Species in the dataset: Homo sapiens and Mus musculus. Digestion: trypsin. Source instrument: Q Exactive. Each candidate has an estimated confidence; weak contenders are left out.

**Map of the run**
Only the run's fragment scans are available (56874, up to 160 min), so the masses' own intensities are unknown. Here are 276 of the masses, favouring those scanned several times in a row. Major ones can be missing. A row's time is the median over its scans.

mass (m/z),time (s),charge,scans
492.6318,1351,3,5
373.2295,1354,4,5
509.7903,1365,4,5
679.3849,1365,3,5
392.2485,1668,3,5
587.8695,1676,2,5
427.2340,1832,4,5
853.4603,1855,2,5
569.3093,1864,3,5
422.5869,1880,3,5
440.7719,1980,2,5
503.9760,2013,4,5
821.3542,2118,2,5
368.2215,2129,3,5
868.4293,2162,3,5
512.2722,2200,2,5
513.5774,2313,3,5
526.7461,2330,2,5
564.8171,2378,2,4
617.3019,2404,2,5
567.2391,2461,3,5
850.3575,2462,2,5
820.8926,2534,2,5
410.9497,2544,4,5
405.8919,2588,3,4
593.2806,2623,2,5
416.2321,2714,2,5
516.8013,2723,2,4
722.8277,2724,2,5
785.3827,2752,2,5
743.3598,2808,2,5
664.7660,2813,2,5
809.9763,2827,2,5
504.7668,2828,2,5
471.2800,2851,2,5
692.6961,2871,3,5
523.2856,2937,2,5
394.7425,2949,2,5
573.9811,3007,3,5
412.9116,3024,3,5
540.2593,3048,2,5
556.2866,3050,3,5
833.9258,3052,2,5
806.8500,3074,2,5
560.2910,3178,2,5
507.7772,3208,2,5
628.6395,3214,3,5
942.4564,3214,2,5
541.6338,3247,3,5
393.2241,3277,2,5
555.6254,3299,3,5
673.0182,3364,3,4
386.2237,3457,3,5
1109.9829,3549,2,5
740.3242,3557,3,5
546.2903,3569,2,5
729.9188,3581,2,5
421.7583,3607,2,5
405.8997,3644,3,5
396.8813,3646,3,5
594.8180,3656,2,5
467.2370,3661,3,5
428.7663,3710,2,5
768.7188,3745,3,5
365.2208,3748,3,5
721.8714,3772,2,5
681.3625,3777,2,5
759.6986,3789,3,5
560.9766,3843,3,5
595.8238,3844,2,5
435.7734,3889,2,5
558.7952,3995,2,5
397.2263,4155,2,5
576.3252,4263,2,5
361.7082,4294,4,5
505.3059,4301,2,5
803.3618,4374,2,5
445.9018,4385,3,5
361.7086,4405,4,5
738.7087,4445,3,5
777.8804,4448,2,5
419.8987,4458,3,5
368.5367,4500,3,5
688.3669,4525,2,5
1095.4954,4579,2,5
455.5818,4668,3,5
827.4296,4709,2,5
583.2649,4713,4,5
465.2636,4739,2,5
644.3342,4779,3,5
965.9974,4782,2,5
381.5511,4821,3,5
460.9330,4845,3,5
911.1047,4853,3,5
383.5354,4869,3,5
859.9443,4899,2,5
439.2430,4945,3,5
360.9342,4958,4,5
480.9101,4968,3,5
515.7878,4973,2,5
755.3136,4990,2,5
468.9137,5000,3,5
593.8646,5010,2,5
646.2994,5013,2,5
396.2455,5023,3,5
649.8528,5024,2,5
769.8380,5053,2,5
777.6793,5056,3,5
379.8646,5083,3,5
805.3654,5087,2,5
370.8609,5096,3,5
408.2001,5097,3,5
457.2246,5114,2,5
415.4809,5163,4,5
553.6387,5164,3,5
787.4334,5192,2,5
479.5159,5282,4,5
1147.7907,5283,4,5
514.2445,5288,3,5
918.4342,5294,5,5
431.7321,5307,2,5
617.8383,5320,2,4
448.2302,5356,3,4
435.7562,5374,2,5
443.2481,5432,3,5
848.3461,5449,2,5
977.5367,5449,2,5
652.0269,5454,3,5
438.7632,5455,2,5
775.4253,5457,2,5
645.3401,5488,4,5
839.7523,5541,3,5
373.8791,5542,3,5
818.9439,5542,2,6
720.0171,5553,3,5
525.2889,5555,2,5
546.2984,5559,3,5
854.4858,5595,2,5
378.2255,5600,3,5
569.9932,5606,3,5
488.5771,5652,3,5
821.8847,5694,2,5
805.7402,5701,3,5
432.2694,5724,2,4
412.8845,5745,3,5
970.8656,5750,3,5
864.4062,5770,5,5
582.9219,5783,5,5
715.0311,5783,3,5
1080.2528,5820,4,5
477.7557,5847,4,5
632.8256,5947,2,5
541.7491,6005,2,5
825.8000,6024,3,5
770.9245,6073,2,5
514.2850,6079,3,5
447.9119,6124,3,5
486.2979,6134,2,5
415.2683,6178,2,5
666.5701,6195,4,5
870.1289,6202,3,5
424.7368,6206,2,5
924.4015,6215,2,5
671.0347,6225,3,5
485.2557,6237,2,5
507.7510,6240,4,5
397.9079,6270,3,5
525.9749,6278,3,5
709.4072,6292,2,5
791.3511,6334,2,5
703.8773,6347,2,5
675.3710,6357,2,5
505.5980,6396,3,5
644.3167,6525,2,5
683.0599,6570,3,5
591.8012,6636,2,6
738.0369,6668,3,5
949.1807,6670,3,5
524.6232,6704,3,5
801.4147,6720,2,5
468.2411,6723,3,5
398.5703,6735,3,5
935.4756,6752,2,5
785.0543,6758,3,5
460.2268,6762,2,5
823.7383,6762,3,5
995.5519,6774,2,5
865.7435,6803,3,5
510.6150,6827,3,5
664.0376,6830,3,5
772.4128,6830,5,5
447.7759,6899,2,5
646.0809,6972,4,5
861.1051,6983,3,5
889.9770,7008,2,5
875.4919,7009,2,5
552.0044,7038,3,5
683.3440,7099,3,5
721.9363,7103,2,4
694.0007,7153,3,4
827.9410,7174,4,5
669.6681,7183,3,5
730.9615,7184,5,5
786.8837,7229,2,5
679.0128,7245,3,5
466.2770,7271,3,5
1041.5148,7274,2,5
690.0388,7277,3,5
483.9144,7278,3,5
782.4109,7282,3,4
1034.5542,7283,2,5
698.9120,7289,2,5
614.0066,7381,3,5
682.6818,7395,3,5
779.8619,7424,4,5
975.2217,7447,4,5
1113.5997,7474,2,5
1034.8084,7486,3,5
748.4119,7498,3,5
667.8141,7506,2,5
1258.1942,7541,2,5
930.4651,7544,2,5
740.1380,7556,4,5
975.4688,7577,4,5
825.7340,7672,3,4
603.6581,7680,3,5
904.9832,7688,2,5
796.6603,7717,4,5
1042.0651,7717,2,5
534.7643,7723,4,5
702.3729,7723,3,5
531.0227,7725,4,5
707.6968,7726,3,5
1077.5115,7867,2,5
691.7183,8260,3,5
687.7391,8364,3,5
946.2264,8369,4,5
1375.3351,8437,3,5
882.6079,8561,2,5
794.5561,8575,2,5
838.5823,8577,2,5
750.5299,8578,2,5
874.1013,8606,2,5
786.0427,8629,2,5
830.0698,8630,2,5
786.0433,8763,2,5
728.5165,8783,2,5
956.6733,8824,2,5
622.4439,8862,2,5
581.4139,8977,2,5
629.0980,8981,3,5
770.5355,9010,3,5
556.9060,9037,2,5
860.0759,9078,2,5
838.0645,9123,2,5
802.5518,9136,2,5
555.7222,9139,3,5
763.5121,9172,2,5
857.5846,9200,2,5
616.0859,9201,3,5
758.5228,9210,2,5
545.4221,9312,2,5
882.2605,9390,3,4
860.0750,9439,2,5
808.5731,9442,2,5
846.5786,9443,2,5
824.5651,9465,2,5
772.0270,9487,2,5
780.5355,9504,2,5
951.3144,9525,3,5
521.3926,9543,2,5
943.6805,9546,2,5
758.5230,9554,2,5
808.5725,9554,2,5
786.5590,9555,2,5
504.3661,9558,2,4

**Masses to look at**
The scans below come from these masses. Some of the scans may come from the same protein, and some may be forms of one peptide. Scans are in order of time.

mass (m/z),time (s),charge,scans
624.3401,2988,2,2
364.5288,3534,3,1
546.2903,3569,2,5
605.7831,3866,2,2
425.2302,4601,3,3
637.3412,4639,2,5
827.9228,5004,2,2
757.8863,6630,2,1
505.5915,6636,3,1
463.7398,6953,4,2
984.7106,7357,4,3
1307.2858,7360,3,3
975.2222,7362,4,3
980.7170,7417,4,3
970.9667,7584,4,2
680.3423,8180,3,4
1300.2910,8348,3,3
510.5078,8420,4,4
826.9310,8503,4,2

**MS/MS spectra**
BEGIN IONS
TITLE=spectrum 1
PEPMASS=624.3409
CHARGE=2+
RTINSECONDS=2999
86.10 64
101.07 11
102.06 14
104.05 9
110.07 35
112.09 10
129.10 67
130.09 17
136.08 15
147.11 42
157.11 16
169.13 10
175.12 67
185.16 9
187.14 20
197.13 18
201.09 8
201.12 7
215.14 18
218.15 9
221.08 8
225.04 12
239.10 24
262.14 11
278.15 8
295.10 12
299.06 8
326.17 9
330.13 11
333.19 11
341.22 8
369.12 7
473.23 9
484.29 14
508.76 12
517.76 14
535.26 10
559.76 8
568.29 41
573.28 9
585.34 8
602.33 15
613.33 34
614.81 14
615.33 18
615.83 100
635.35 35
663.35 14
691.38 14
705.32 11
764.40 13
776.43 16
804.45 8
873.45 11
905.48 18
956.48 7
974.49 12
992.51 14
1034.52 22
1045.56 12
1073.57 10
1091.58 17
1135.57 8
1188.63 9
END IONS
Best candidate: RVVEEPYTVR
Posterior probability: 0.99
Source protein: Clustered mitochondria protein homolog (CLUH, O75153)
What each peak is:
  102.06 imm E
  112.09 imm R-NH3
  136.08 imm Y
  157.11 y1-H2O
  175.12 y1
  484.29 b4
  585.34 a5
  613.33 b5
  615.83 parent-NH3 2+
  635.35 y5
  764.40 y6
  873.45 b7
  956.48 b8-H2O
  974.49 b8
  992.51 y8
  1045.56 a9
  1073.57 b9
  1091.58 y9

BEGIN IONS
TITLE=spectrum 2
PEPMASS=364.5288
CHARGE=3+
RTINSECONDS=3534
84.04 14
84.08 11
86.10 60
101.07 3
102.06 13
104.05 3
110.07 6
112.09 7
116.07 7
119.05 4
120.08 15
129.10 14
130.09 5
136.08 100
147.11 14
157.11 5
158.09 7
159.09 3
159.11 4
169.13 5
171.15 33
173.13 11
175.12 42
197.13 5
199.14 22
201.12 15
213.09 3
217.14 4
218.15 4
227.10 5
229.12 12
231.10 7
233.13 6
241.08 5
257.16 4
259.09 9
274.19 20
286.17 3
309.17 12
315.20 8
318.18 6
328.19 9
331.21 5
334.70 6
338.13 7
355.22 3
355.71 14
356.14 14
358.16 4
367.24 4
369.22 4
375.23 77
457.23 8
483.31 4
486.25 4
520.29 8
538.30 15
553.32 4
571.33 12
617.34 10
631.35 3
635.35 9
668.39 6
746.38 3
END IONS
Compared with scan 1, this peptide measures about 156.10 Da lighter. The peaks in common include scan 1's y1 and y5. Shifted by that mass: that scan's b4 to 328.19 (b3 here), b5 to 457.23 (b4 here).
Best candidate: VVEEPYTVR
Posterior probability: 0.99
Source protein: Clustered mitochondria protein homolog (CLUH, O75153)
What each peak is:
  84.04 imm E-H2O
  102.06 imm E
  112.09 imm R-NH3
  136.08 imm Y
  157.11 y1-H2O
  158.09 y1-NH3
  171.15 a2
  173.13 int TV-CO
  175.12 y1
  199.14 b2
  201.12 int TV
  227.10 int EP
  229.12 int VE
  231.10 int EE-CO
  241.08 int EE-H2O
  257.16 y2-NH3
  259.09 int EE
  274.19 y2
  309.17 y5-H2O 2+
  318.18 y5 2+
  328.19 b3
  338.13 int EEP-H2O
  356.14 int EEP
  358.16 int VEE
  375.23 y3
  457.23 b4
  520.29 y4-H2O
  538.30 y4
  617.34 y5-H2O
  635.35 y5
  746.38 y6-H2O

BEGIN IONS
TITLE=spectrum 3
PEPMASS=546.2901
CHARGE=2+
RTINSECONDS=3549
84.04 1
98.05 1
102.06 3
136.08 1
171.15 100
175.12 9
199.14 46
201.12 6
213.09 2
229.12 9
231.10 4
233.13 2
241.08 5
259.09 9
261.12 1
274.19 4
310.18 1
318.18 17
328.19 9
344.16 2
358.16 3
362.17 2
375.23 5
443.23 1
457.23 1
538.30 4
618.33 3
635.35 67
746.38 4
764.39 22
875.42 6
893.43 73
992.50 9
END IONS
The same neutral mass as scan 2, at another charge and at about the same time. Recurring here: scan 2's b3, b4, y1, y2, y3, y4, y5 and y5 2+.
Best candidate: VVEEPYTVR
Posterior probability: 0.99
Source protein: Clustered mitochondria protein homolog (CLUH, O75153)
What each peak is:
  84.04 imm E-H2O
  102.06 imm E
  136.08 imm Y
  171.15 a2
  175.12 y1
  199.14 b2
  201.12 int TV
  229.12 int VE
  231.10 int EE-CO
  233.13 int PY-CO
  241.08 int EE-H2O
  259.09 int EE
  261.12 int PY
  274.19 y2
  310.18 b3-H2O
  318.18 y5 2+
  328.19 b3
  344.16 int PYT-H2O
  358.16 int VEE
  362.17 int PYT
  375.23 y3
  457.23 b4
  538.30 y4
  618.33 y5-NH3
  635.35 y5
  746.38 y6-H2O
  764.39 y6
  875.42 y7-H2O
  893.43 y7
  992.50 y8

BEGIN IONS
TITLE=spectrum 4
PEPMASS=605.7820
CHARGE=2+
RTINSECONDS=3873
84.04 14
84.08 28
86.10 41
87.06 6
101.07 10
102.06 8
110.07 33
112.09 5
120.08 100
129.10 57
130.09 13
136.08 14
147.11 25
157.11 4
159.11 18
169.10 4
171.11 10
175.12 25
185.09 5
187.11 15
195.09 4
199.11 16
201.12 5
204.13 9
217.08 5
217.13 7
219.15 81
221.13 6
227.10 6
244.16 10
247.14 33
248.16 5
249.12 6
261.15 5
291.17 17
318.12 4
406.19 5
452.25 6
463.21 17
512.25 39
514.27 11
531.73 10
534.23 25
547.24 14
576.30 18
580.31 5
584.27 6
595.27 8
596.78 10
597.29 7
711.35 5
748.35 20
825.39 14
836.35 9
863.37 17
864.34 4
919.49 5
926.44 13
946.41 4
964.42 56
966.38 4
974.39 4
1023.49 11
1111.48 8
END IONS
Best candidate: VFTDGDLGDSGK
Posterior probability: 0.99
Source protein: Clustered mitochondria protein homolog (CLUH, O75153)
What each peak is:
  84.08 imm K-NH3
  86.10 imm L/I
  120.08 imm F
  129.10 y1-H2O
  130.09 y1-NH3
  147.11 y1
  171.11 int LG
  187.11 y2-NH3
  204.13 y2
  217.08 int TD
  219.15 a2
  221.13 int FT-CO
  247.14 b2
  249.12 int FT
  291.17 y3
  406.19 y4
  463.21 b4
  547.24 y11-H2O 2+
  576.30 y6
  596.78 parent-H2O 2+
  748.35 b7
  863.37 y9
  946.41 y10-H2O
  964.42 y10
  1111.48 y11

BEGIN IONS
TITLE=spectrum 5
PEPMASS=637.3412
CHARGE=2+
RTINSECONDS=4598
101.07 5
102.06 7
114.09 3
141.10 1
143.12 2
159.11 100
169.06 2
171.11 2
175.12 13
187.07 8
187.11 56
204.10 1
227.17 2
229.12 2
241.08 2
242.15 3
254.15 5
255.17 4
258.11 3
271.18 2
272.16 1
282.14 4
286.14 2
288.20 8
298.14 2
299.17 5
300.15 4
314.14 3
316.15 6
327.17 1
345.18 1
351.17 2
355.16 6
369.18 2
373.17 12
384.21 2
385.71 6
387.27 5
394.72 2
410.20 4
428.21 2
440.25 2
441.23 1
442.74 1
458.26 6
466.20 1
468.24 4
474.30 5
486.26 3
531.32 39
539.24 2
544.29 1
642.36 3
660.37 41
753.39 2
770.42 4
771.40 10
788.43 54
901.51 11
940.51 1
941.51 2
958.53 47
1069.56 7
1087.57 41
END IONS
Best candidate: SVEGLQEGSVLR
Posterior probability: 0.99
Source protein: Clustered mitochondria protein homolog (CLUH, O75153)
What each peak is:
  101.07 imm Q
  102.06 imm E
  143.12 int GL-CO
  159.11 a2
  169.06 int EG-H2O
  171.11 int GL
  175.12 y1
  187.07 int EG
  187.11 b2
  229.12 int VE
  242.15 int LQ
  258.11 int QE
  271.18 y2-NH3
  282.14 int EGL-H2O
  286.14 int VEG
  288.20 y2
  298.14 b3-H2O
  299.17 int GLQ
  300.15 int EGL
  316.15 b3
  345.18 a4
  355.16 b4-H2O
  373.17 b4
  385.71 y7-H2O 2+
  387.27 y3
  394.72 y7 2+
  428.21 int EGLQ
  442.74 y8-NH3 2+
  458.26 a5
  468.24 b5-H2O
  474.30 y4
  486.26 b5
  531.32 y5
  544.29 y10 2+
  642.36 y6-H2O
  660.37 y6
  770.42 y7-H2O
  771.40 y7-NH3
  788.43 y7
  901.51 y8
  940.51 y9-H2O
  941.51 y9-NH3
  958.53 y9
  1069.56 y10-H2O
  1087.57 y10

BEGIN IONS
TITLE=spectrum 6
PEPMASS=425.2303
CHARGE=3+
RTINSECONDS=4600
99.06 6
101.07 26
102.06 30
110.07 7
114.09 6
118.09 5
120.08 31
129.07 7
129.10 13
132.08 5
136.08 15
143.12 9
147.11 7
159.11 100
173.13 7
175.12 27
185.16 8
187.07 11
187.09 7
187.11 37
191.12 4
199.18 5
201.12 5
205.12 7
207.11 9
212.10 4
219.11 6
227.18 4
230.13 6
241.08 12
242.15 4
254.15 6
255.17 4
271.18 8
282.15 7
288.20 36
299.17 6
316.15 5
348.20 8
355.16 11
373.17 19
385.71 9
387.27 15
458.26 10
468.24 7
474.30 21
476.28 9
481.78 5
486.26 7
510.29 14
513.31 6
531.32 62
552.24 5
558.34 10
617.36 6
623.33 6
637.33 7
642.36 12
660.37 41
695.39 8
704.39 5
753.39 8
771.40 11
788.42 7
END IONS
The same neutral mass as scan 5, at another charge and at about the same time. Shared peaks include that scan's b5, y1, y2, y3, y4, y5, y6 and y7.
Best candidate: SVEGLQEGSVLR
Posterior probability: 0.99
Source protein: Clustered mitochondria protein homolog (CLUH, O75153)
What each peak is:
  101.07 imm Q
  102.06 imm E
  159.11 a2
  175.12 y1
  187.07 int EG
  187.11 b2
  242.15 int LQ
  271.18 y2-NH3
  288.20 y2
  299.17 int GLQ
  316.15 b3
  355.16 b4-H2O
  373.17 b4
  385.71 y7-H2O 2+
  387.27 y3
  458.26 a5
  468.24 b5-H2O
  474.30 y4
  486.26 b5
  513.31 y5-H2O
  531.32 y5
  642.36 y6-H2O
  660.37 y6
  771.40 y7-NH3
  788.42 y7

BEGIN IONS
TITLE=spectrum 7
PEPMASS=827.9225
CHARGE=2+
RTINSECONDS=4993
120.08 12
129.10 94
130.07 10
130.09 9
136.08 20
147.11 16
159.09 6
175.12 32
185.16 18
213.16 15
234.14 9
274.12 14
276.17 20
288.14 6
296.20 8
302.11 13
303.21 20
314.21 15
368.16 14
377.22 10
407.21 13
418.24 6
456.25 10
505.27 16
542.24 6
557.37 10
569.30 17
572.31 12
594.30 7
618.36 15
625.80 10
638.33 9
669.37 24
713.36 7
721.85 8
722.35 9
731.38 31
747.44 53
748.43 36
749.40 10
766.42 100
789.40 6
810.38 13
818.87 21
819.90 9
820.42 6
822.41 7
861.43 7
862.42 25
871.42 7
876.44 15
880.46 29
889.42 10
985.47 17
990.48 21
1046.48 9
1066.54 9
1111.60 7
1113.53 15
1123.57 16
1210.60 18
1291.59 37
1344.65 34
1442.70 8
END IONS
Best candidate: VLTMSGWNPPPGN[+0.9840]RK
Posterior probability: 0.98
Source protein: Clustered mitochondria protein homolog (CLUH, O75153)
What each peak is:
  129.10 y1-H2O
  130.09 y1-NH3
  147.11 y1
  159.09 imm W
  185.16 a2
  213.16 b2
  296.20 b3-H2O
  303.21 y2
  314.21 b3
  418.24 y3
  572.31 y5
  669.37 y6
  721.85 y13 2+
  722.35 y13 2+ M+1
  766.42 y7
  861.43 a8
  871.42 b8-H2O
  880.46 y8
  889.42 b8
  1066.54 y9
  1123.57 y10
  1210.60 y11

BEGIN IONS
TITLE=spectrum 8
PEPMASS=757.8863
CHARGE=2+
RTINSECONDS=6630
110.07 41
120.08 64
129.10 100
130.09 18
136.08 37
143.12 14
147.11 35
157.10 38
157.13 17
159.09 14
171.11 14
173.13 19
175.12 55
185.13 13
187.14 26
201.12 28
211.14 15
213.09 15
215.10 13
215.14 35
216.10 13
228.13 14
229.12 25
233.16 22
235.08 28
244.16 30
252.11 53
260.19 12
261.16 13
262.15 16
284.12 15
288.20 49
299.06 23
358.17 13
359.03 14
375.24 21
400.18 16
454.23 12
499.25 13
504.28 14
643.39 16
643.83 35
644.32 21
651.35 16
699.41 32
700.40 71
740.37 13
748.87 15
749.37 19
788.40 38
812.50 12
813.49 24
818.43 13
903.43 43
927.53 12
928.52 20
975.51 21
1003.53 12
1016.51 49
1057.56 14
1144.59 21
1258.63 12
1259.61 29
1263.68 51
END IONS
Best candidate: LDGNVLDHFSELR
Posterior probability: 0.99
Source protein: Clustered mitochondria protein homolog (CLUH, O75153)
What each peak is:
  110.07 imm H
  120.08 imm F
  175.12 y1
  201.12 a2
  229.12 b2
  288.20 y2
  400.18 b4
  499.25 b5
  504.28 y4
  643.83 y11 2+
  651.35 y5
  748.87 parent-H2O 2+
  749.37 parent-NH3 2+
  788.40 y6
  903.43 y7
  1016.51 y8

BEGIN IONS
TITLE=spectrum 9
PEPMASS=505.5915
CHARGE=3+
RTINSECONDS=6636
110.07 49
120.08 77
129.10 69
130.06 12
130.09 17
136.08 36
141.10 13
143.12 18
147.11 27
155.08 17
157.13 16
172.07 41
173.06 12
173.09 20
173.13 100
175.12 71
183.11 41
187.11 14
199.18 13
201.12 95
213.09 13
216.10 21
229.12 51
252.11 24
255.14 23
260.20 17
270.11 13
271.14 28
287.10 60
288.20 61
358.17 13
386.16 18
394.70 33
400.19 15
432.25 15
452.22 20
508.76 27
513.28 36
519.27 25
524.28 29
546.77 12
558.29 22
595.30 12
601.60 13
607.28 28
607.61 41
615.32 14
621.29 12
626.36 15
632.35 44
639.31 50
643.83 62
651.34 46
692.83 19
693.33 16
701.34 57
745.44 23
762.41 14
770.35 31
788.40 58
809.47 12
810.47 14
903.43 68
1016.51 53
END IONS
The same neutral mass as scan 8, at another charge and at about the same time. Shared peaks include scan 8's b2, y1, y2, y5, y6, y7, y8 and y11 2+.
Best candidate: LDGNVLDHFSELR
Posterior probability: 0.99
Source protein: Clustered mitochondria protein homolog (CLUH, O75153)
What each peak is:
  110.07 imm H
  120.08 imm F
  172.07 int GN
  173.06 int DG
  175.12 y1
  201.12 a2
  229.12 b2
  271.14 int GNV
  287.10 int DGN
  288.20 y2
  386.16 int DGNV
  394.70 y6 2+
  452.22 y7 2+
  508.76 y8 2+
  558.29 y9 2+
  595.30 b6-NH3
  615.32 y10 2+
  643.83 y11 2+
  651.34 y5
  701.34 y12 2+
  788.40 y6
  903.43 y7
  1016.51 y8

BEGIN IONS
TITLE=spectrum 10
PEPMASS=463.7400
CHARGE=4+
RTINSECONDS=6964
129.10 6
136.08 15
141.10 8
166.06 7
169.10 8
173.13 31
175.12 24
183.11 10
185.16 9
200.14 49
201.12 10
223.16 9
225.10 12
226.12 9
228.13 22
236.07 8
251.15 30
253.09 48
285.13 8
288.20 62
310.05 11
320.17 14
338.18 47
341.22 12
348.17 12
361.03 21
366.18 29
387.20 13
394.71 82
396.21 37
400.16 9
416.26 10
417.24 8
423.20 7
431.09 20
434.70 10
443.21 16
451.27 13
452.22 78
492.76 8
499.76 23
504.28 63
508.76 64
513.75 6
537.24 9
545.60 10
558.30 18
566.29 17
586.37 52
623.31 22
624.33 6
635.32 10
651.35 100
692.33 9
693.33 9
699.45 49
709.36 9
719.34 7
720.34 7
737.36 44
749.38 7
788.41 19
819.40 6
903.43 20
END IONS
Relative to scan 8, the neutral mass is about 337.17 Da heavier. Shared peaks include that scan's y1, y2, y4, y5, y6 and y7. Shifted by that mass: that scan's b2 to 566.29 (b5 here), b4 to 737.36 (b7 here).
Best candidate: SLHLDGNVLDHFSELR
Posterior probability: 0.99
Source protein: Clustered mitochondria protein homolog (CLUH, O75153)
What each peak is:
  173.13 a2
  175.12 y1
  183.11 b2-H2O
  201.12 b2
  223.16 int LH-CO
  225.10 int DH-CO
  251.15 int LH
  253.09 int DH
  285.13 int HF
  288.20 y2
  320.17 b3-H2O
  338.18 b3
  366.18 int HLD
  394.71 y6 2+
  400.16 int DHF
  417.24 y3
  423.20 int HLDG
  443.21 y7-H2O 2+
  451.27 b4
  452.22 y7 2+
  499.76 y8-H2O 2+
  504.28 y4
  508.76 y8 2+
  558.30 y9 2+
  566.29 b5
  623.31 b6
  635.32 y11-NH3 2+
  651.35 y5
  692.33 y12-H2O 2+
  709.36 a7
  719.34 b7-H2O
  720.34 b7-NH3
  737.36 b7
  749.38 y13-NH3 2+
  788.41 y6
  819.40 b8-NH3
  903.43 y7

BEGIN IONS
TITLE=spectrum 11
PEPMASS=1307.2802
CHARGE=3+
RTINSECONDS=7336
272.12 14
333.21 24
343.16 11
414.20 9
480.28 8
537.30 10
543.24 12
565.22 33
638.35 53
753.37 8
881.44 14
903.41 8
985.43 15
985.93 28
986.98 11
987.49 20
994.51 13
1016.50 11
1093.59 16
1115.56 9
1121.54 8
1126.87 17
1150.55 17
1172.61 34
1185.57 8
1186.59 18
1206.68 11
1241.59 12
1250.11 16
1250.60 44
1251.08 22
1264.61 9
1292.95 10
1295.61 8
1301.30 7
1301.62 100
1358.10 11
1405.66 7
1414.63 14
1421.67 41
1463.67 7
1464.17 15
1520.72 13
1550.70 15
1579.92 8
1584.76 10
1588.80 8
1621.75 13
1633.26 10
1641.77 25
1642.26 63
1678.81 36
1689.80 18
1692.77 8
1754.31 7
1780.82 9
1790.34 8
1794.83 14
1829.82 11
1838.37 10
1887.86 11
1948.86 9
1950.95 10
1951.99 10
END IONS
Best candidate: EAAAAEPPRENGLDEAGPGDETTGQEVIVIQDTGFSVK with a sodium ion in place of a proton (+21.982 Da) (unlocalised)
Posterior probability: 0.40
Close rivals: anything else, 0.60
Source protein: Clustered mitochondria protein homolog (CLUH, O75153), if the peptide is right
What each peak is:
  272.12 b3
  333.21 y3
  343.16 b4
  414.20 b5
  480.28 y4
  537.30 y5
  543.24 b6
  638.35 y6
  753.37 y7
  881.44 y8
  986.98 y18 2+
  994.51 y9
  1093.59 y10
  1121.54 y21 2+
  1185.57 y23 2+
  1206.68 y11
  1241.59 y24-NH3 2+
  1250.11 y24 2+
  1301.30 parent-H2O 3+
  1301.62 parent-NH3 3+
  1421.67 b14
  1463.67 b29 2+
  1464.17 b29 2+ M+1
  1550.70 b15
  1621.75 b16
  1633.26 b32-NH3 2+
  1641.77 b32 2+
  1780.82 y34-NH3 2+

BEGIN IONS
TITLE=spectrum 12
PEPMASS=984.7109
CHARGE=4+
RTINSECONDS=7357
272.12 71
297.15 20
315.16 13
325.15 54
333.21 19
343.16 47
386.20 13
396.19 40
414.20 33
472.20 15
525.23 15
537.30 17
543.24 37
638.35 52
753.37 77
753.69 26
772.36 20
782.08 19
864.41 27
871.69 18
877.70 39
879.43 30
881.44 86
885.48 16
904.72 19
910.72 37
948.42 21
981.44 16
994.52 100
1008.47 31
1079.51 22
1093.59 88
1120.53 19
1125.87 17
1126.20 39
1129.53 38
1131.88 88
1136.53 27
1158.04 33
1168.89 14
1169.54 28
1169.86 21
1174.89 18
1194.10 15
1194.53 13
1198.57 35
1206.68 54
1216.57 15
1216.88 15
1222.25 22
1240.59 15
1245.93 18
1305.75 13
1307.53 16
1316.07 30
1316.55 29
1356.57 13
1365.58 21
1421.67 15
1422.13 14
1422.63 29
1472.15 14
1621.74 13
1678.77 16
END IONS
Best candidate: EAAAAEPPRENGLDEAGPGDETTGQEVIVIQDTGFSVK plus a potassium ion in place of a proton (+37.956 Da), site not determined
Posterior probability: 0.40
Close rivals: anything else, 0.60
Source protein: Clustered mitochondria protein homolog (CLUH, O75153), if the peptide is right
What each peak is:
  272.12 b3
  315.16 a4
  325.15 b4-H2O
  333.21 y3
  343.16 b4
  386.20 a5
  396.19 b5-H2O
  414.20 b5
  525.23 b6-H2O
  537.30 y5
  543.24 b6
  638.35 y6
  753.37 y7
  864.41 y8-NH3
  881.44 y8
  994.52 y9
  1093.59 y10
  1120.53 y21-H2O 2+
  1129.53 y21 2+
  1131.88 y32 3+
  1136.53 b11
  1158.04 y22 2+
  1174.89 y33 3+
  1198.57 y34 3+
  1206.68 y11
  1222.25 y35 3+
  1245.93 y36 3+
  1305.75 y12
  1307.53 b26-NH3 2+
  1316.07 b26 2+
  1356.57 b27-H2O 2+
  1365.58 b27 2+
  1421.67 b14
  1422.13 b28 2+
  1422.63 b28 2+ M+1
  1621.74 b16
  1678.77 b17

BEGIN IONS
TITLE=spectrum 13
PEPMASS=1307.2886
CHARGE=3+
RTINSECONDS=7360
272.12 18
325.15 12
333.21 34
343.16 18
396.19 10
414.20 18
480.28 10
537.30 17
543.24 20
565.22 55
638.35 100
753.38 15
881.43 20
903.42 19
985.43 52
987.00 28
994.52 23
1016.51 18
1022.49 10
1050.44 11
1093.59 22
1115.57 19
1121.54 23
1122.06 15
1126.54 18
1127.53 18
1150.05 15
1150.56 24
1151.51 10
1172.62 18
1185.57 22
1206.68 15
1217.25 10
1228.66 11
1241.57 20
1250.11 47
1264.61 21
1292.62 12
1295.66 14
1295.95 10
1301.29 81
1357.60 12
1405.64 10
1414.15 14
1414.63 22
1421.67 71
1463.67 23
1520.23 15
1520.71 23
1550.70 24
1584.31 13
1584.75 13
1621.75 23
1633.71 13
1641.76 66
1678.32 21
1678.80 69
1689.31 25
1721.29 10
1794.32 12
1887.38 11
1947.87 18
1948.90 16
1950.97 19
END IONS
Best candidate: EAAAAEPPRENGLDEAGPGDETTGQEVIVIQDTGFSVK, carrying a sodium ion in place of a proton (+21.982 Da) at an undetermined site
Posterior probability: 0.90
Source protein: Clustered mitochondria protein homolog (CLUH, O75153)
What each peak is:
  272.12 b3
  325.15 b4-H2O
  333.21 y3
  343.16 b4
  396.19 b5-H2O
  414.20 b5
  480.28 y4
  537.30 y5
  543.24 b6
  638.35 y6
  753.38 y7
  881.43 y8
  985.43 b20 2+
  994.52 y9
  1022.49 b10
  1093.59 y10
  1121.54 y21 2+
  1150.05 y22 2+
  1150.56 y22 2+ M+1
  1185.57 y23 2+
  1206.68 y11
  1241.57 y24-NH3 2+
  1250.11 y24 2+
  1301.29 parent-H2O 3+
  1357.60 b27 2+
  1405.64 b28-NH3 2+
  1414.15 b28 2+
  1421.67 b14
  1463.67 b29 2+
  1550.70 b15
  1621.75 b16
  1641.76 b32 2+
  1689.31 y32 2+
  1794.32 b35 2+
  1887.38 b37 2+

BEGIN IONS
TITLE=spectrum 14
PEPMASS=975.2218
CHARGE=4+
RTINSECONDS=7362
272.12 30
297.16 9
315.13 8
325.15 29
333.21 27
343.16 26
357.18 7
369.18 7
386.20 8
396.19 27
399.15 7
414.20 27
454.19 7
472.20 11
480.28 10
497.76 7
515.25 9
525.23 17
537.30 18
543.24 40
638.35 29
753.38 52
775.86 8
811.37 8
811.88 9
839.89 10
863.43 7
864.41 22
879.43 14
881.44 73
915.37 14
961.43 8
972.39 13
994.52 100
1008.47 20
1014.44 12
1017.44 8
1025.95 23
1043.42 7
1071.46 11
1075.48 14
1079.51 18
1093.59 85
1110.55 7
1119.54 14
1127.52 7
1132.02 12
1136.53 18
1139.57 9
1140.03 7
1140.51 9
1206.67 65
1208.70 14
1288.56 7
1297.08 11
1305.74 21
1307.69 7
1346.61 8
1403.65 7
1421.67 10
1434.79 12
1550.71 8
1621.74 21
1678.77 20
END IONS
Against scan 13, this peptide measures about 21.99 Da lighter. The peaks in common include that scan's y4, y5, y6, y7, y8, y9, y10 and y11. Shifted by that mass, divided by the ion's charge: that scan's b27 2+ to 1346.61, y21 2+ to 1110.55.
Best candidate: EAAAAEPPRENGLDEAGPGDETTGQEVIVIQDTGFSVK
Posterior probability: 0.99
Source protein: Clustered mitochondria protein homolog (CLUH, O75153)
What each peak is:
  272.12 b3
  315.13 int GQE
  325.15 b4-H2O
  333.21 y3
  343.16 b4
  357.18 int QEV
  369.18 int AAEP
  386.20 a5
  396.19 b5-H2O
  399.15 int PGDE
  414.20 b5
  480.28 y4
  497.76 y9 2+
  515.25 a6
  525.23 b6-H2O
  537.30 y5
  543.24 b6
  638.35 y6
  753.38 y7
  775.86 b15 2+
  811.37 b16 2+
  811.88 b16 2+ M+1
  839.89 b17 2+
  863.43 y8-H2O
  864.41 y8-NH3
  881.44 y8
  994.52 y9
  1093.59 y10
  1110.55 y21 2+
  1136.53 b11
  1206.67 y11
  1288.56 b26-NH3 2+
  1297.08 b26 2+
  1305.74 y12
  1346.61 b27 2+
  1403.65 b14-H2O
  1421.67 b14
  1434.79 y13
  1550.71 b15
  1621.74 b16
  1678.77 b17

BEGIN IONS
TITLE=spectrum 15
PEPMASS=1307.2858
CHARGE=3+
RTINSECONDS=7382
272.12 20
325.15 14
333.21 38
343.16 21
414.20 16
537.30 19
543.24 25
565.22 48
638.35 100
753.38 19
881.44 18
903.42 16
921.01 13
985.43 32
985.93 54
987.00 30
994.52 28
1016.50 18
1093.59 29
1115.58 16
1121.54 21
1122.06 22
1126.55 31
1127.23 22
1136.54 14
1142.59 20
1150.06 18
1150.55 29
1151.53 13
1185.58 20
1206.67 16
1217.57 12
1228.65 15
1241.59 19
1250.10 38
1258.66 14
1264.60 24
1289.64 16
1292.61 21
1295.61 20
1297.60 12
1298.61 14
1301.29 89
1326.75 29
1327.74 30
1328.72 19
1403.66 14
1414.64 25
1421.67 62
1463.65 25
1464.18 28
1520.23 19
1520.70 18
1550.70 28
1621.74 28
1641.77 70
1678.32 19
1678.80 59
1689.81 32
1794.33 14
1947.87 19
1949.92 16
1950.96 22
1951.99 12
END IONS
The same neutral mass and time as scan 13, whose y8, y9, y10, y11, y21 2+, y22 2+, y23 2+ and y24 2+ are here too. So it is probably the same peptide, although on its own this scan gives no match.
Best candidate: not identified

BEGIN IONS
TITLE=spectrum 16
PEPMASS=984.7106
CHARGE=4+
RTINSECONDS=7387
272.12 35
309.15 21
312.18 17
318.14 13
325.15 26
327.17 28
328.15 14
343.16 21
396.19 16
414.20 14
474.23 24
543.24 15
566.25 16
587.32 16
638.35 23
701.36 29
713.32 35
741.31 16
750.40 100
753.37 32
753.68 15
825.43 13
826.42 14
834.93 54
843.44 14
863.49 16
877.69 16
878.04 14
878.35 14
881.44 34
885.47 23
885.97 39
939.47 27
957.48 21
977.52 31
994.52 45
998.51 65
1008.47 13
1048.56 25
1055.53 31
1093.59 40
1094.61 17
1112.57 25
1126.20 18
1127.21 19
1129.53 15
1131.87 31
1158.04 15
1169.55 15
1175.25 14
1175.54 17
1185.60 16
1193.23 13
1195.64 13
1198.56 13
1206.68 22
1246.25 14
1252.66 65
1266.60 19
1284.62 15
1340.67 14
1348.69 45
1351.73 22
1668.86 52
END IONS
Best candidate: EAAAAEPPRENGLDEAGPGDETTGQEVIVIQDTGFSVK, carrying a potassium ion in place of a proton (+37.956 Da) at an undetermined site
Posterior probability: 0.40
Close rivals: anything else, 0.60
Source protein: Clustered mitochondria protein homolog (CLUH, O75153), if the peptide is right
What each peak is:
  272.12 b3
  325.15 b4-H2O
  343.16 b4
  396.19 b5-H2O
  414.20 b5
  543.24 b6
  638.35 y6
  753.37 y7
  881.44 y8
  994.52 y9
  1093.59 y10
  1129.53 y21 2+
  1131.87 y32 3+
  1158.04 y22 2+
  1175.54 b12-H2O
  1198.56 y34 3+
  1206.68 y11

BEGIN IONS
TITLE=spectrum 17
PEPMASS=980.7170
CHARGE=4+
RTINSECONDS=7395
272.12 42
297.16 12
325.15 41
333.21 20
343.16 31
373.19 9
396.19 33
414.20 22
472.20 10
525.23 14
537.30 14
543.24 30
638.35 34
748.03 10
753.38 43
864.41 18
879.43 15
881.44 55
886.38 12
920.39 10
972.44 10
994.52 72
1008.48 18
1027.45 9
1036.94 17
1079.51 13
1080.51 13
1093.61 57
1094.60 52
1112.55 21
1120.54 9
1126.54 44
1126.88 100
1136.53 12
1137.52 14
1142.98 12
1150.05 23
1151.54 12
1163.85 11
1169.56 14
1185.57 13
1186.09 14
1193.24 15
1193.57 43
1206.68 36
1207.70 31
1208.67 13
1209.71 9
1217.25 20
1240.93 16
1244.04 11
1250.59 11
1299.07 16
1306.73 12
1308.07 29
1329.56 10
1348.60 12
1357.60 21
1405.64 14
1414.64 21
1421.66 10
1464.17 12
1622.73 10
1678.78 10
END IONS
Same neutral mass as scan 13, at another charge. A modification may sit on another residue here, which would move the fragments between the two sites. Recurring here: that scan's y6, y7, y8, y9, y10, y11, y22 2+ and y23 2+.
Best candidate: EAAAAEPPRENGLDEAGPGDETTGQEVIVIQDTGFSVK, carrying a sodium ion in place of a proton (+21.982 Da) at an undetermined site
Posterior probability: 0.90
Source protein: Clustered mitochondria protein homolog (CLUH, O75153)
What each peak is:
  272.12 b3
  325.15 b4-H2O
  333.21 y3
  343.16 b4
  396.19 b5-H2O
  414.20 b5
  525.23 b6-H2O
  537.30 y5
  543.24 b6
  638.35 y6
  753.38 y7
  864.41 y8-NH3
  881.44 y8
  994.52 y9
  1093.61 y10
  1112.55 y21-H2O 2+
  1126.54 y32 3+
  1126.88 y32 3+ M+1
  1136.53 b11
  1150.05 y22 2+
  1169.56 y33 3+
  1185.57 y23 2+
  1193.24 y34 3+
  1193.57 b12
  1206.68 y11
  1299.07 b26-H2O 2+
  1308.07 b26 2+
  1348.60 b27-H2O 2+
  1357.60 b27 2+
  1405.64 b28-NH3 2+
  1421.66 b14
  1678.78 b17

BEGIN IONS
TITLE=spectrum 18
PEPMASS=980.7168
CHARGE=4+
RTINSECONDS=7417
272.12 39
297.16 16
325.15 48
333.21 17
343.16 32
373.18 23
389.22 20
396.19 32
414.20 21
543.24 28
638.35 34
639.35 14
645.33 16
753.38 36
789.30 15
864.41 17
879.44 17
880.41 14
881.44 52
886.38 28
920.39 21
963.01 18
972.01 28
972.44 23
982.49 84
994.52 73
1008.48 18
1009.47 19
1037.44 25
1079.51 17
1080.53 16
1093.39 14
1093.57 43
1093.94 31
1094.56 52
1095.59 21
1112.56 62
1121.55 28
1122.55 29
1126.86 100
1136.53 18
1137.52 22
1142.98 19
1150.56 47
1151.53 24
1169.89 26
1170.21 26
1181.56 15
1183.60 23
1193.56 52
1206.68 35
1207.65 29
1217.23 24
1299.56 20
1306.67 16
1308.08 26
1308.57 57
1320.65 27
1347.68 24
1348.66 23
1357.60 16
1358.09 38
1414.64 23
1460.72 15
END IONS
Best candidate: EAAAAEPPRENGLDEAGPGDETTGQEVIVIQDTGFSVK and a sodium ion in place of a proton (+21.982 Da), position not fixed by the fragments
Posterior probability: 0.40
Close rivals: anything else, 0.60
Source protein: Clustered mitochondria protein homolog (CLUH, O75153), if the peptide is right
What each peak is:
  272.12 b3
  325.15 b4-H2O
  333.21 y3
  343.16 b4
  396.19 b5-H2O
  414.20 b5
  543.24 b6
  638.35 y6
  753.38 y7
  864.41 y8-NH3
  881.44 y8
  994.52 y9
  1121.55 y21 2+
  1136.53 b11
  1193.56 b12
  1206.68 y11
  1299.56 b26-NH3 2+
  1308.08 b26 2+
  1357.60 b27 2+
  1358.09 b27 2+ M+1

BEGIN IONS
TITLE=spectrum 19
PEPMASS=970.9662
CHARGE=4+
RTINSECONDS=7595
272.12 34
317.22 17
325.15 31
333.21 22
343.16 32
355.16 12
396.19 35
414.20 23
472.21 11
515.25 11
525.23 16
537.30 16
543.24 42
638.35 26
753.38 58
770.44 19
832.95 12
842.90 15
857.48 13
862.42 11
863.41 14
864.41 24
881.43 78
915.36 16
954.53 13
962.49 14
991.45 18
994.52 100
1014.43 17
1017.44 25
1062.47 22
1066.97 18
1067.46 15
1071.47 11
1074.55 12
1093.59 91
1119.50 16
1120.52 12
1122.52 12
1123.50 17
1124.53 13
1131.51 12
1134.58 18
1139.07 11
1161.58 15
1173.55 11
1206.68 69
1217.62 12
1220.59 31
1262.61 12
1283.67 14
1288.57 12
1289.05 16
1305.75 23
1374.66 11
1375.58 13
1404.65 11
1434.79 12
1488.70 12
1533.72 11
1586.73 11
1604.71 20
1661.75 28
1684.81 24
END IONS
Against scan 14, this peptide measures about 17.02 Da lighter. The peaks in common include scan 14's y6, y7, y8, y9, y10, y11, y12 and y13. Moved by the same mass, divided by the ion's charge: scan 14's b11 to 1119.50, b14 to 1404.65, b16 to 1604.71, b17 to 1661.75, b26 2+ to 1288.57.
Best candidate: EAAAAEPPREN[-17.0265]GLDEAGPGDETTGQEVIVIQDTGFSVK
Posterior probability: 0.65
Close rivals: anything else, 0.35
Source protein: Clustered mitochondria protein homolog (CLUH, O75153), if the peptide is right
What each peak is:
  272.12 b3
  325.15 b4-H2O
  333.21 y3
  343.16 b4
  355.16 int EAGP
  396.19 b5-H2O
  414.20 b5
  515.25 a6
  525.23 b6-H2O
  537.30 y5
  543.24 b6
  638.35 y6
  753.38 y7
  863.41 y8-H2O
  864.41 y8-NH3
  881.43 y8
  994.52 y9
  1093.59 y10
  1119.50 b11
  1131.51 b23 2+
  1139.07 y22 2+
  1206.68 y11
  1288.57 b26 2+
  1305.75 y12
  1404.65 b14
  1434.79 y13
  1586.73 b16-H2O
  1604.71 b16
  1661.75 b17

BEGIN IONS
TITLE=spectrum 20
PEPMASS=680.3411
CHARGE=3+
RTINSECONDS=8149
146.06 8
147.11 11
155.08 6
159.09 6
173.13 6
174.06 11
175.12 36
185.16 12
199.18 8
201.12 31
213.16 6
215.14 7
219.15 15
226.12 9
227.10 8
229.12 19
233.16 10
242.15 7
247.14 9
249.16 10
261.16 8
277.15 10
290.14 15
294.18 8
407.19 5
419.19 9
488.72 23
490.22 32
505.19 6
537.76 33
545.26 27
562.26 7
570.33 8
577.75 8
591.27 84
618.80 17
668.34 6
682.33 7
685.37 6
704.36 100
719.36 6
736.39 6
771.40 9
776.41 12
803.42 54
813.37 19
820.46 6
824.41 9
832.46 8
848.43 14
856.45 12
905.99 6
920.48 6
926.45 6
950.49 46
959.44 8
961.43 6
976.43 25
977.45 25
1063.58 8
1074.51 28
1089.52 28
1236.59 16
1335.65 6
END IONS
Best candidate: KMHGDLMYLFVITAEDR
Posterior probability: 0.99
Source protein: Clustered mitochondria protein homolog (CLUH, O75153)
What each peak is:
  175.12 y1
  185.16 int VI-CO
  201.12 int DL-CO
  213.16 int VI
  215.14 int IT
  219.15 int FV-CO
  229.12 int DL
  233.16 int LF-CO
  247.14 int FV
  249.16 int YL-CO
  261.16 int LF
  277.15 int YL
  290.14 y2
  407.19 b7 2+
  419.19 y3
  488.72 b8 2+
  490.22 y4
  545.26 b9 2+
  591.27 y5
  618.80 b10 2+
  682.33 b6
  704.36 y6
  803.42 y7
  813.37 b7
  950.49 y8
  976.43 b8
  1063.58 y9
  1089.52 b9
  1236.59 b10
  1335.65 b11

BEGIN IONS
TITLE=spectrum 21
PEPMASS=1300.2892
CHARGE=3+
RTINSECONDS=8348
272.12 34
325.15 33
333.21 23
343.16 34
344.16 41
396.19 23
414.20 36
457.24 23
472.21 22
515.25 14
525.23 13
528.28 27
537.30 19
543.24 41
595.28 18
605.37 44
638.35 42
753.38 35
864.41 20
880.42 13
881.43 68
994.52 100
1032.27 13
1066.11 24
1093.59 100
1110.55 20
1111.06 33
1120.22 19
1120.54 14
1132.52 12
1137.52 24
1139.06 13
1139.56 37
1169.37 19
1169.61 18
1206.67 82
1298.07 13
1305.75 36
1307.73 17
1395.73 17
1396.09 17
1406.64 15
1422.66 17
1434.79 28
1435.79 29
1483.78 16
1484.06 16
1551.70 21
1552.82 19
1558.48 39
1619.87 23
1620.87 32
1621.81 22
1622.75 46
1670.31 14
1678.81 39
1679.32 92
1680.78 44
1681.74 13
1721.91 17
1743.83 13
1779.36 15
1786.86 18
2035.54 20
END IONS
Compared with scan 14, this peptide measures about 0.99 Da heavier. Recurring here: scan 14's y7, y8, y9, y10, y11, y12, y13 and y21 2+. Moved by the same mass: scan 14's b11 to 1137.52, b14 to 1422.66, b15 to 1551.70, b16 to 1622.75.
Best candidate: EAAAAEPPREN[+0.9840]GLDEAGPGDETTGQEVIVIQDTGFSVK
Posterior probability: 0.95
Source protein: Clustered mitochondria protein homolog (CLUH, O75153)
What each peak is:
  272.12 b3
  325.15 b4-H2O
  333.21 y3
  343.16 b4
  396.19 b5-H2O
  414.20 b5
  515.25 a6
  525.23 b6-H2O
  537.30 y5
  543.24 b6
  595.28 int PPREN[+0.9840]
  638.35 y6
  753.38 y7
  864.41 y8-NH3
  881.43 y8
  994.52 y9
  1093.59 y10
  1110.55 y21 2+
  1111.06 y21 2+ M+1
  1137.52 b11
  1139.06 y22 2+
  1206.67 y11
  1305.75 y12
  1422.66 b14
  1434.79 y13
  1435.79 y13 M+1
  1551.70 b15
  1619.87 y15
  1620.87 y15 M+1
  1622.75 b16
  1670.31 y32-NH3 2+
  1678.81 y32 2+
  1679.32 y32 2+ M+1

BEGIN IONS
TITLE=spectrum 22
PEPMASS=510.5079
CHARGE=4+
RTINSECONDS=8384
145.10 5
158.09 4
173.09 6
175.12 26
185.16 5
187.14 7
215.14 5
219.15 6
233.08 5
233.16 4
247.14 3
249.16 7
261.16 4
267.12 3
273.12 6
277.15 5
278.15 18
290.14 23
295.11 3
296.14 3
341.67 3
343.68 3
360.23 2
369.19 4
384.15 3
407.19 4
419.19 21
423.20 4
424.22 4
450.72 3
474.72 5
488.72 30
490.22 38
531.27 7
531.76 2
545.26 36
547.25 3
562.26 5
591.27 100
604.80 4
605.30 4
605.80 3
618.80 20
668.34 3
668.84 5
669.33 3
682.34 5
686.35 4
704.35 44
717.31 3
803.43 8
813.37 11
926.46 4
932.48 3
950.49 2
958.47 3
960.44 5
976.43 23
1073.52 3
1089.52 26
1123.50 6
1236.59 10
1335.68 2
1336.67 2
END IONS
Same neutral mass as scan 20, at another charge, but 4 min later. The peaks in common include scan 20's b10 2+, y1, y2, y3, y4, y5, y6 and y8.
Best candidate: KMHGDLMYLFVITAEDR
Posterior probability: 0.99
Source protein: Clustered mitochondria protein homolog (CLUH, O75153)
What each peak is:
  145.10 int TA-CO
  158.09 y1-NH3
  173.09 int TA
  175.12 y1
  187.14 int IT-CO
  215.14 int IT
  219.15 int FV-CO
  233.16 int LF-CO
  247.14 int FV
  249.16 int YL-CO
  261.16 int LF
  267.12 int MY-CO
  273.12 y2-NH3
  277.15 int YL
  290.14 y2
  295.11 int MY
  296.14 y5 2+
  341.67 b6 2+
  343.68 y6-H2O 2+
  360.23 int LFV
  407.19 b7 2+
  419.19 y3
  423.20 int HGDL
  424.22 int YLF
  488.72 b8 2+
  490.22 y4
  545.26 b9 2+
  591.27 y5
  605.30 y10-NH3 2+
  618.80 b10 2+
  668.34 b11 2+
  668.84 b11 2+ M+1
  682.34 b6
  686.35 y6-H2O
  704.35 y6
  813.37 b7
  932.48 y8-H2O
  950.49 y8
  976.43 b8
  1089.52 b9
  1236.59 b10

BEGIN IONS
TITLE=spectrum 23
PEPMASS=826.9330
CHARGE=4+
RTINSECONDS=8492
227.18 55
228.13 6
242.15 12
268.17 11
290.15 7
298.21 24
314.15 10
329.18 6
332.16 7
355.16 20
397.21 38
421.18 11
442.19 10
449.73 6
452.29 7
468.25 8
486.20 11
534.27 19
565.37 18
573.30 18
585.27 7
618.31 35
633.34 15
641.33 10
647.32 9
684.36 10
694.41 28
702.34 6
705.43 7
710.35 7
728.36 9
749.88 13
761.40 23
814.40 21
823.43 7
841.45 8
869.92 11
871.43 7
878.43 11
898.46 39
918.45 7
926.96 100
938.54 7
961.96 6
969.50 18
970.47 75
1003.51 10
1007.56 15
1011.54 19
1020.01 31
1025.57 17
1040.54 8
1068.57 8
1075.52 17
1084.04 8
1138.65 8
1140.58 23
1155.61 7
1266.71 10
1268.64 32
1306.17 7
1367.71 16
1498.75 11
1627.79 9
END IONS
Best candidate: ILAPGIEPFSLQVSPQEMVQEIHQVLMDR
Posterior probability: 0.99
Source protein: Clustered mitochondria protein homolog (CLUH, O75153)
What each peak is:
  227.18 b2
  228.13 int QV
  242.15 int LQ
  268.17 int PGI
  290.15 y2
  298.21 b3
  314.15 int PFS-H2O
  329.18 int SLQ
  332.16 int PFS
  355.16 int PQE
  397.21 int PGIE
  421.18 y3
  442.19 int SPQE
  449.73 y7 2+
  452.29 b5
  486.20 int PQEM
  534.27 y4
  565.37 b6
  573.30 int PFSLQ
  585.27 int PQEMV
  618.31 y15 3+
  633.34 y5
  641.33 int PGIEPF
  647.32 y16 3+
  684.36 y11 2+
  694.41 b7
  749.88 y12 2+
  761.40 y6
  814.40 y13 2+
  869.92 y14-NH3 2+
  878.43 y14 2+
  898.46 y7
  918.45 y15-NH3 2+
  926.96 y15 2+
  938.54 b9
  961.96 y16-NH3 2+
  970.47 y16 2+
  1007.56 b10-H2O
  1011.54 y8
  1020.01 y17 2+
  1025.57 b10
  1075.52 y18-NH3 2+
  1084.04 y18 2+
  1138.65 b11
  1140.58 y9
  1266.71 b12
  1268.64 y10
  1306.17 y22 2+
  1367.71 y11
  1498.75 y12
  1627.79 y13

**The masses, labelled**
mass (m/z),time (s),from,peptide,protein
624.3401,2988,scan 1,RVVEEPYTVR,CLUH
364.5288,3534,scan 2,VVEEPYTVR,CLUH
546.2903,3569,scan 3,VVEEPYTVR,CLUH
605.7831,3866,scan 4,VFTDGDLGDSGK,CLUH
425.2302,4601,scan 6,SVEGLQEGSVLR,CLUH
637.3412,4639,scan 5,SVEGLQEGSVLR,CLUH
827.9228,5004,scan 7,VLTMSGWNPPPGN[+0.9840]RK,CLUH
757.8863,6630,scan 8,LDGNVLDHFSELR,CLUH
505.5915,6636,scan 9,LDGNVLDHFSELR,CLUH
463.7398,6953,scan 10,SLHLDGNVLDHFSELR,CLUH
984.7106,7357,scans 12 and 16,EAAAAEPPRENGLDEAGPGDETTGQEVIVIQDTGFSVK with a potassium ion in place of a proton (+37.956 Da) (unlocalised) (only a guess),"CLUH, if the peptide is right"
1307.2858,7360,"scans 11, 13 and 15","EAAAAEPPRENGLDEAGPGDETTGQEVIVIQDTGFSVK, carrying a sodium ion in place of a proton (+21.982 Da) at an undetermined site",CLUH
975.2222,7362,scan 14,EAAAAEPPRENGLDEAGPGDETTGQEVIVIQDTGFSVK,CLUH
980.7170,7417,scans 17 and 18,"EAAAAEPPRENGLDEAGPGDETTGQEVIVIQDTGFSVK and a sodium ion in place of a proton (+21.982 Da), position not fixed by the fragments",CLUH
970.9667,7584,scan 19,EAAAAEPPREN[-17.0265]GLDEAGPGDETTGQEVIVIQDTGFSVK (uncertain),"CLUH, if the peptide is right"
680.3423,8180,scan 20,KMHGDLMYLFVITAEDR,CLUH
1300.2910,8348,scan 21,EAAAAEPPREN[+0.9840]GLDEAGPGDETTGQEVIVIQDTGFSVK,CLUH
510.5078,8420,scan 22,KMHGDLMYLFVITAEDR,CLUH
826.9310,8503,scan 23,ILAPGIEPFSLQVSPQEMVQEIHQVLMDR,CLUH

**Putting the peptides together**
- Scans 1, 2, 3, 4, 5, 6, 7, 8, 9, 10, 13, 14, 17, 20, 21, 22 and 23: 10 peptides of Clustered mitochondria protein homolog (CLUH, O75153). These scans cover residues 14-80, 90-126, 161-172 and 217-247 of its 1309 residues. Scans 11, 12, 16, 18 and 19 may belong here too.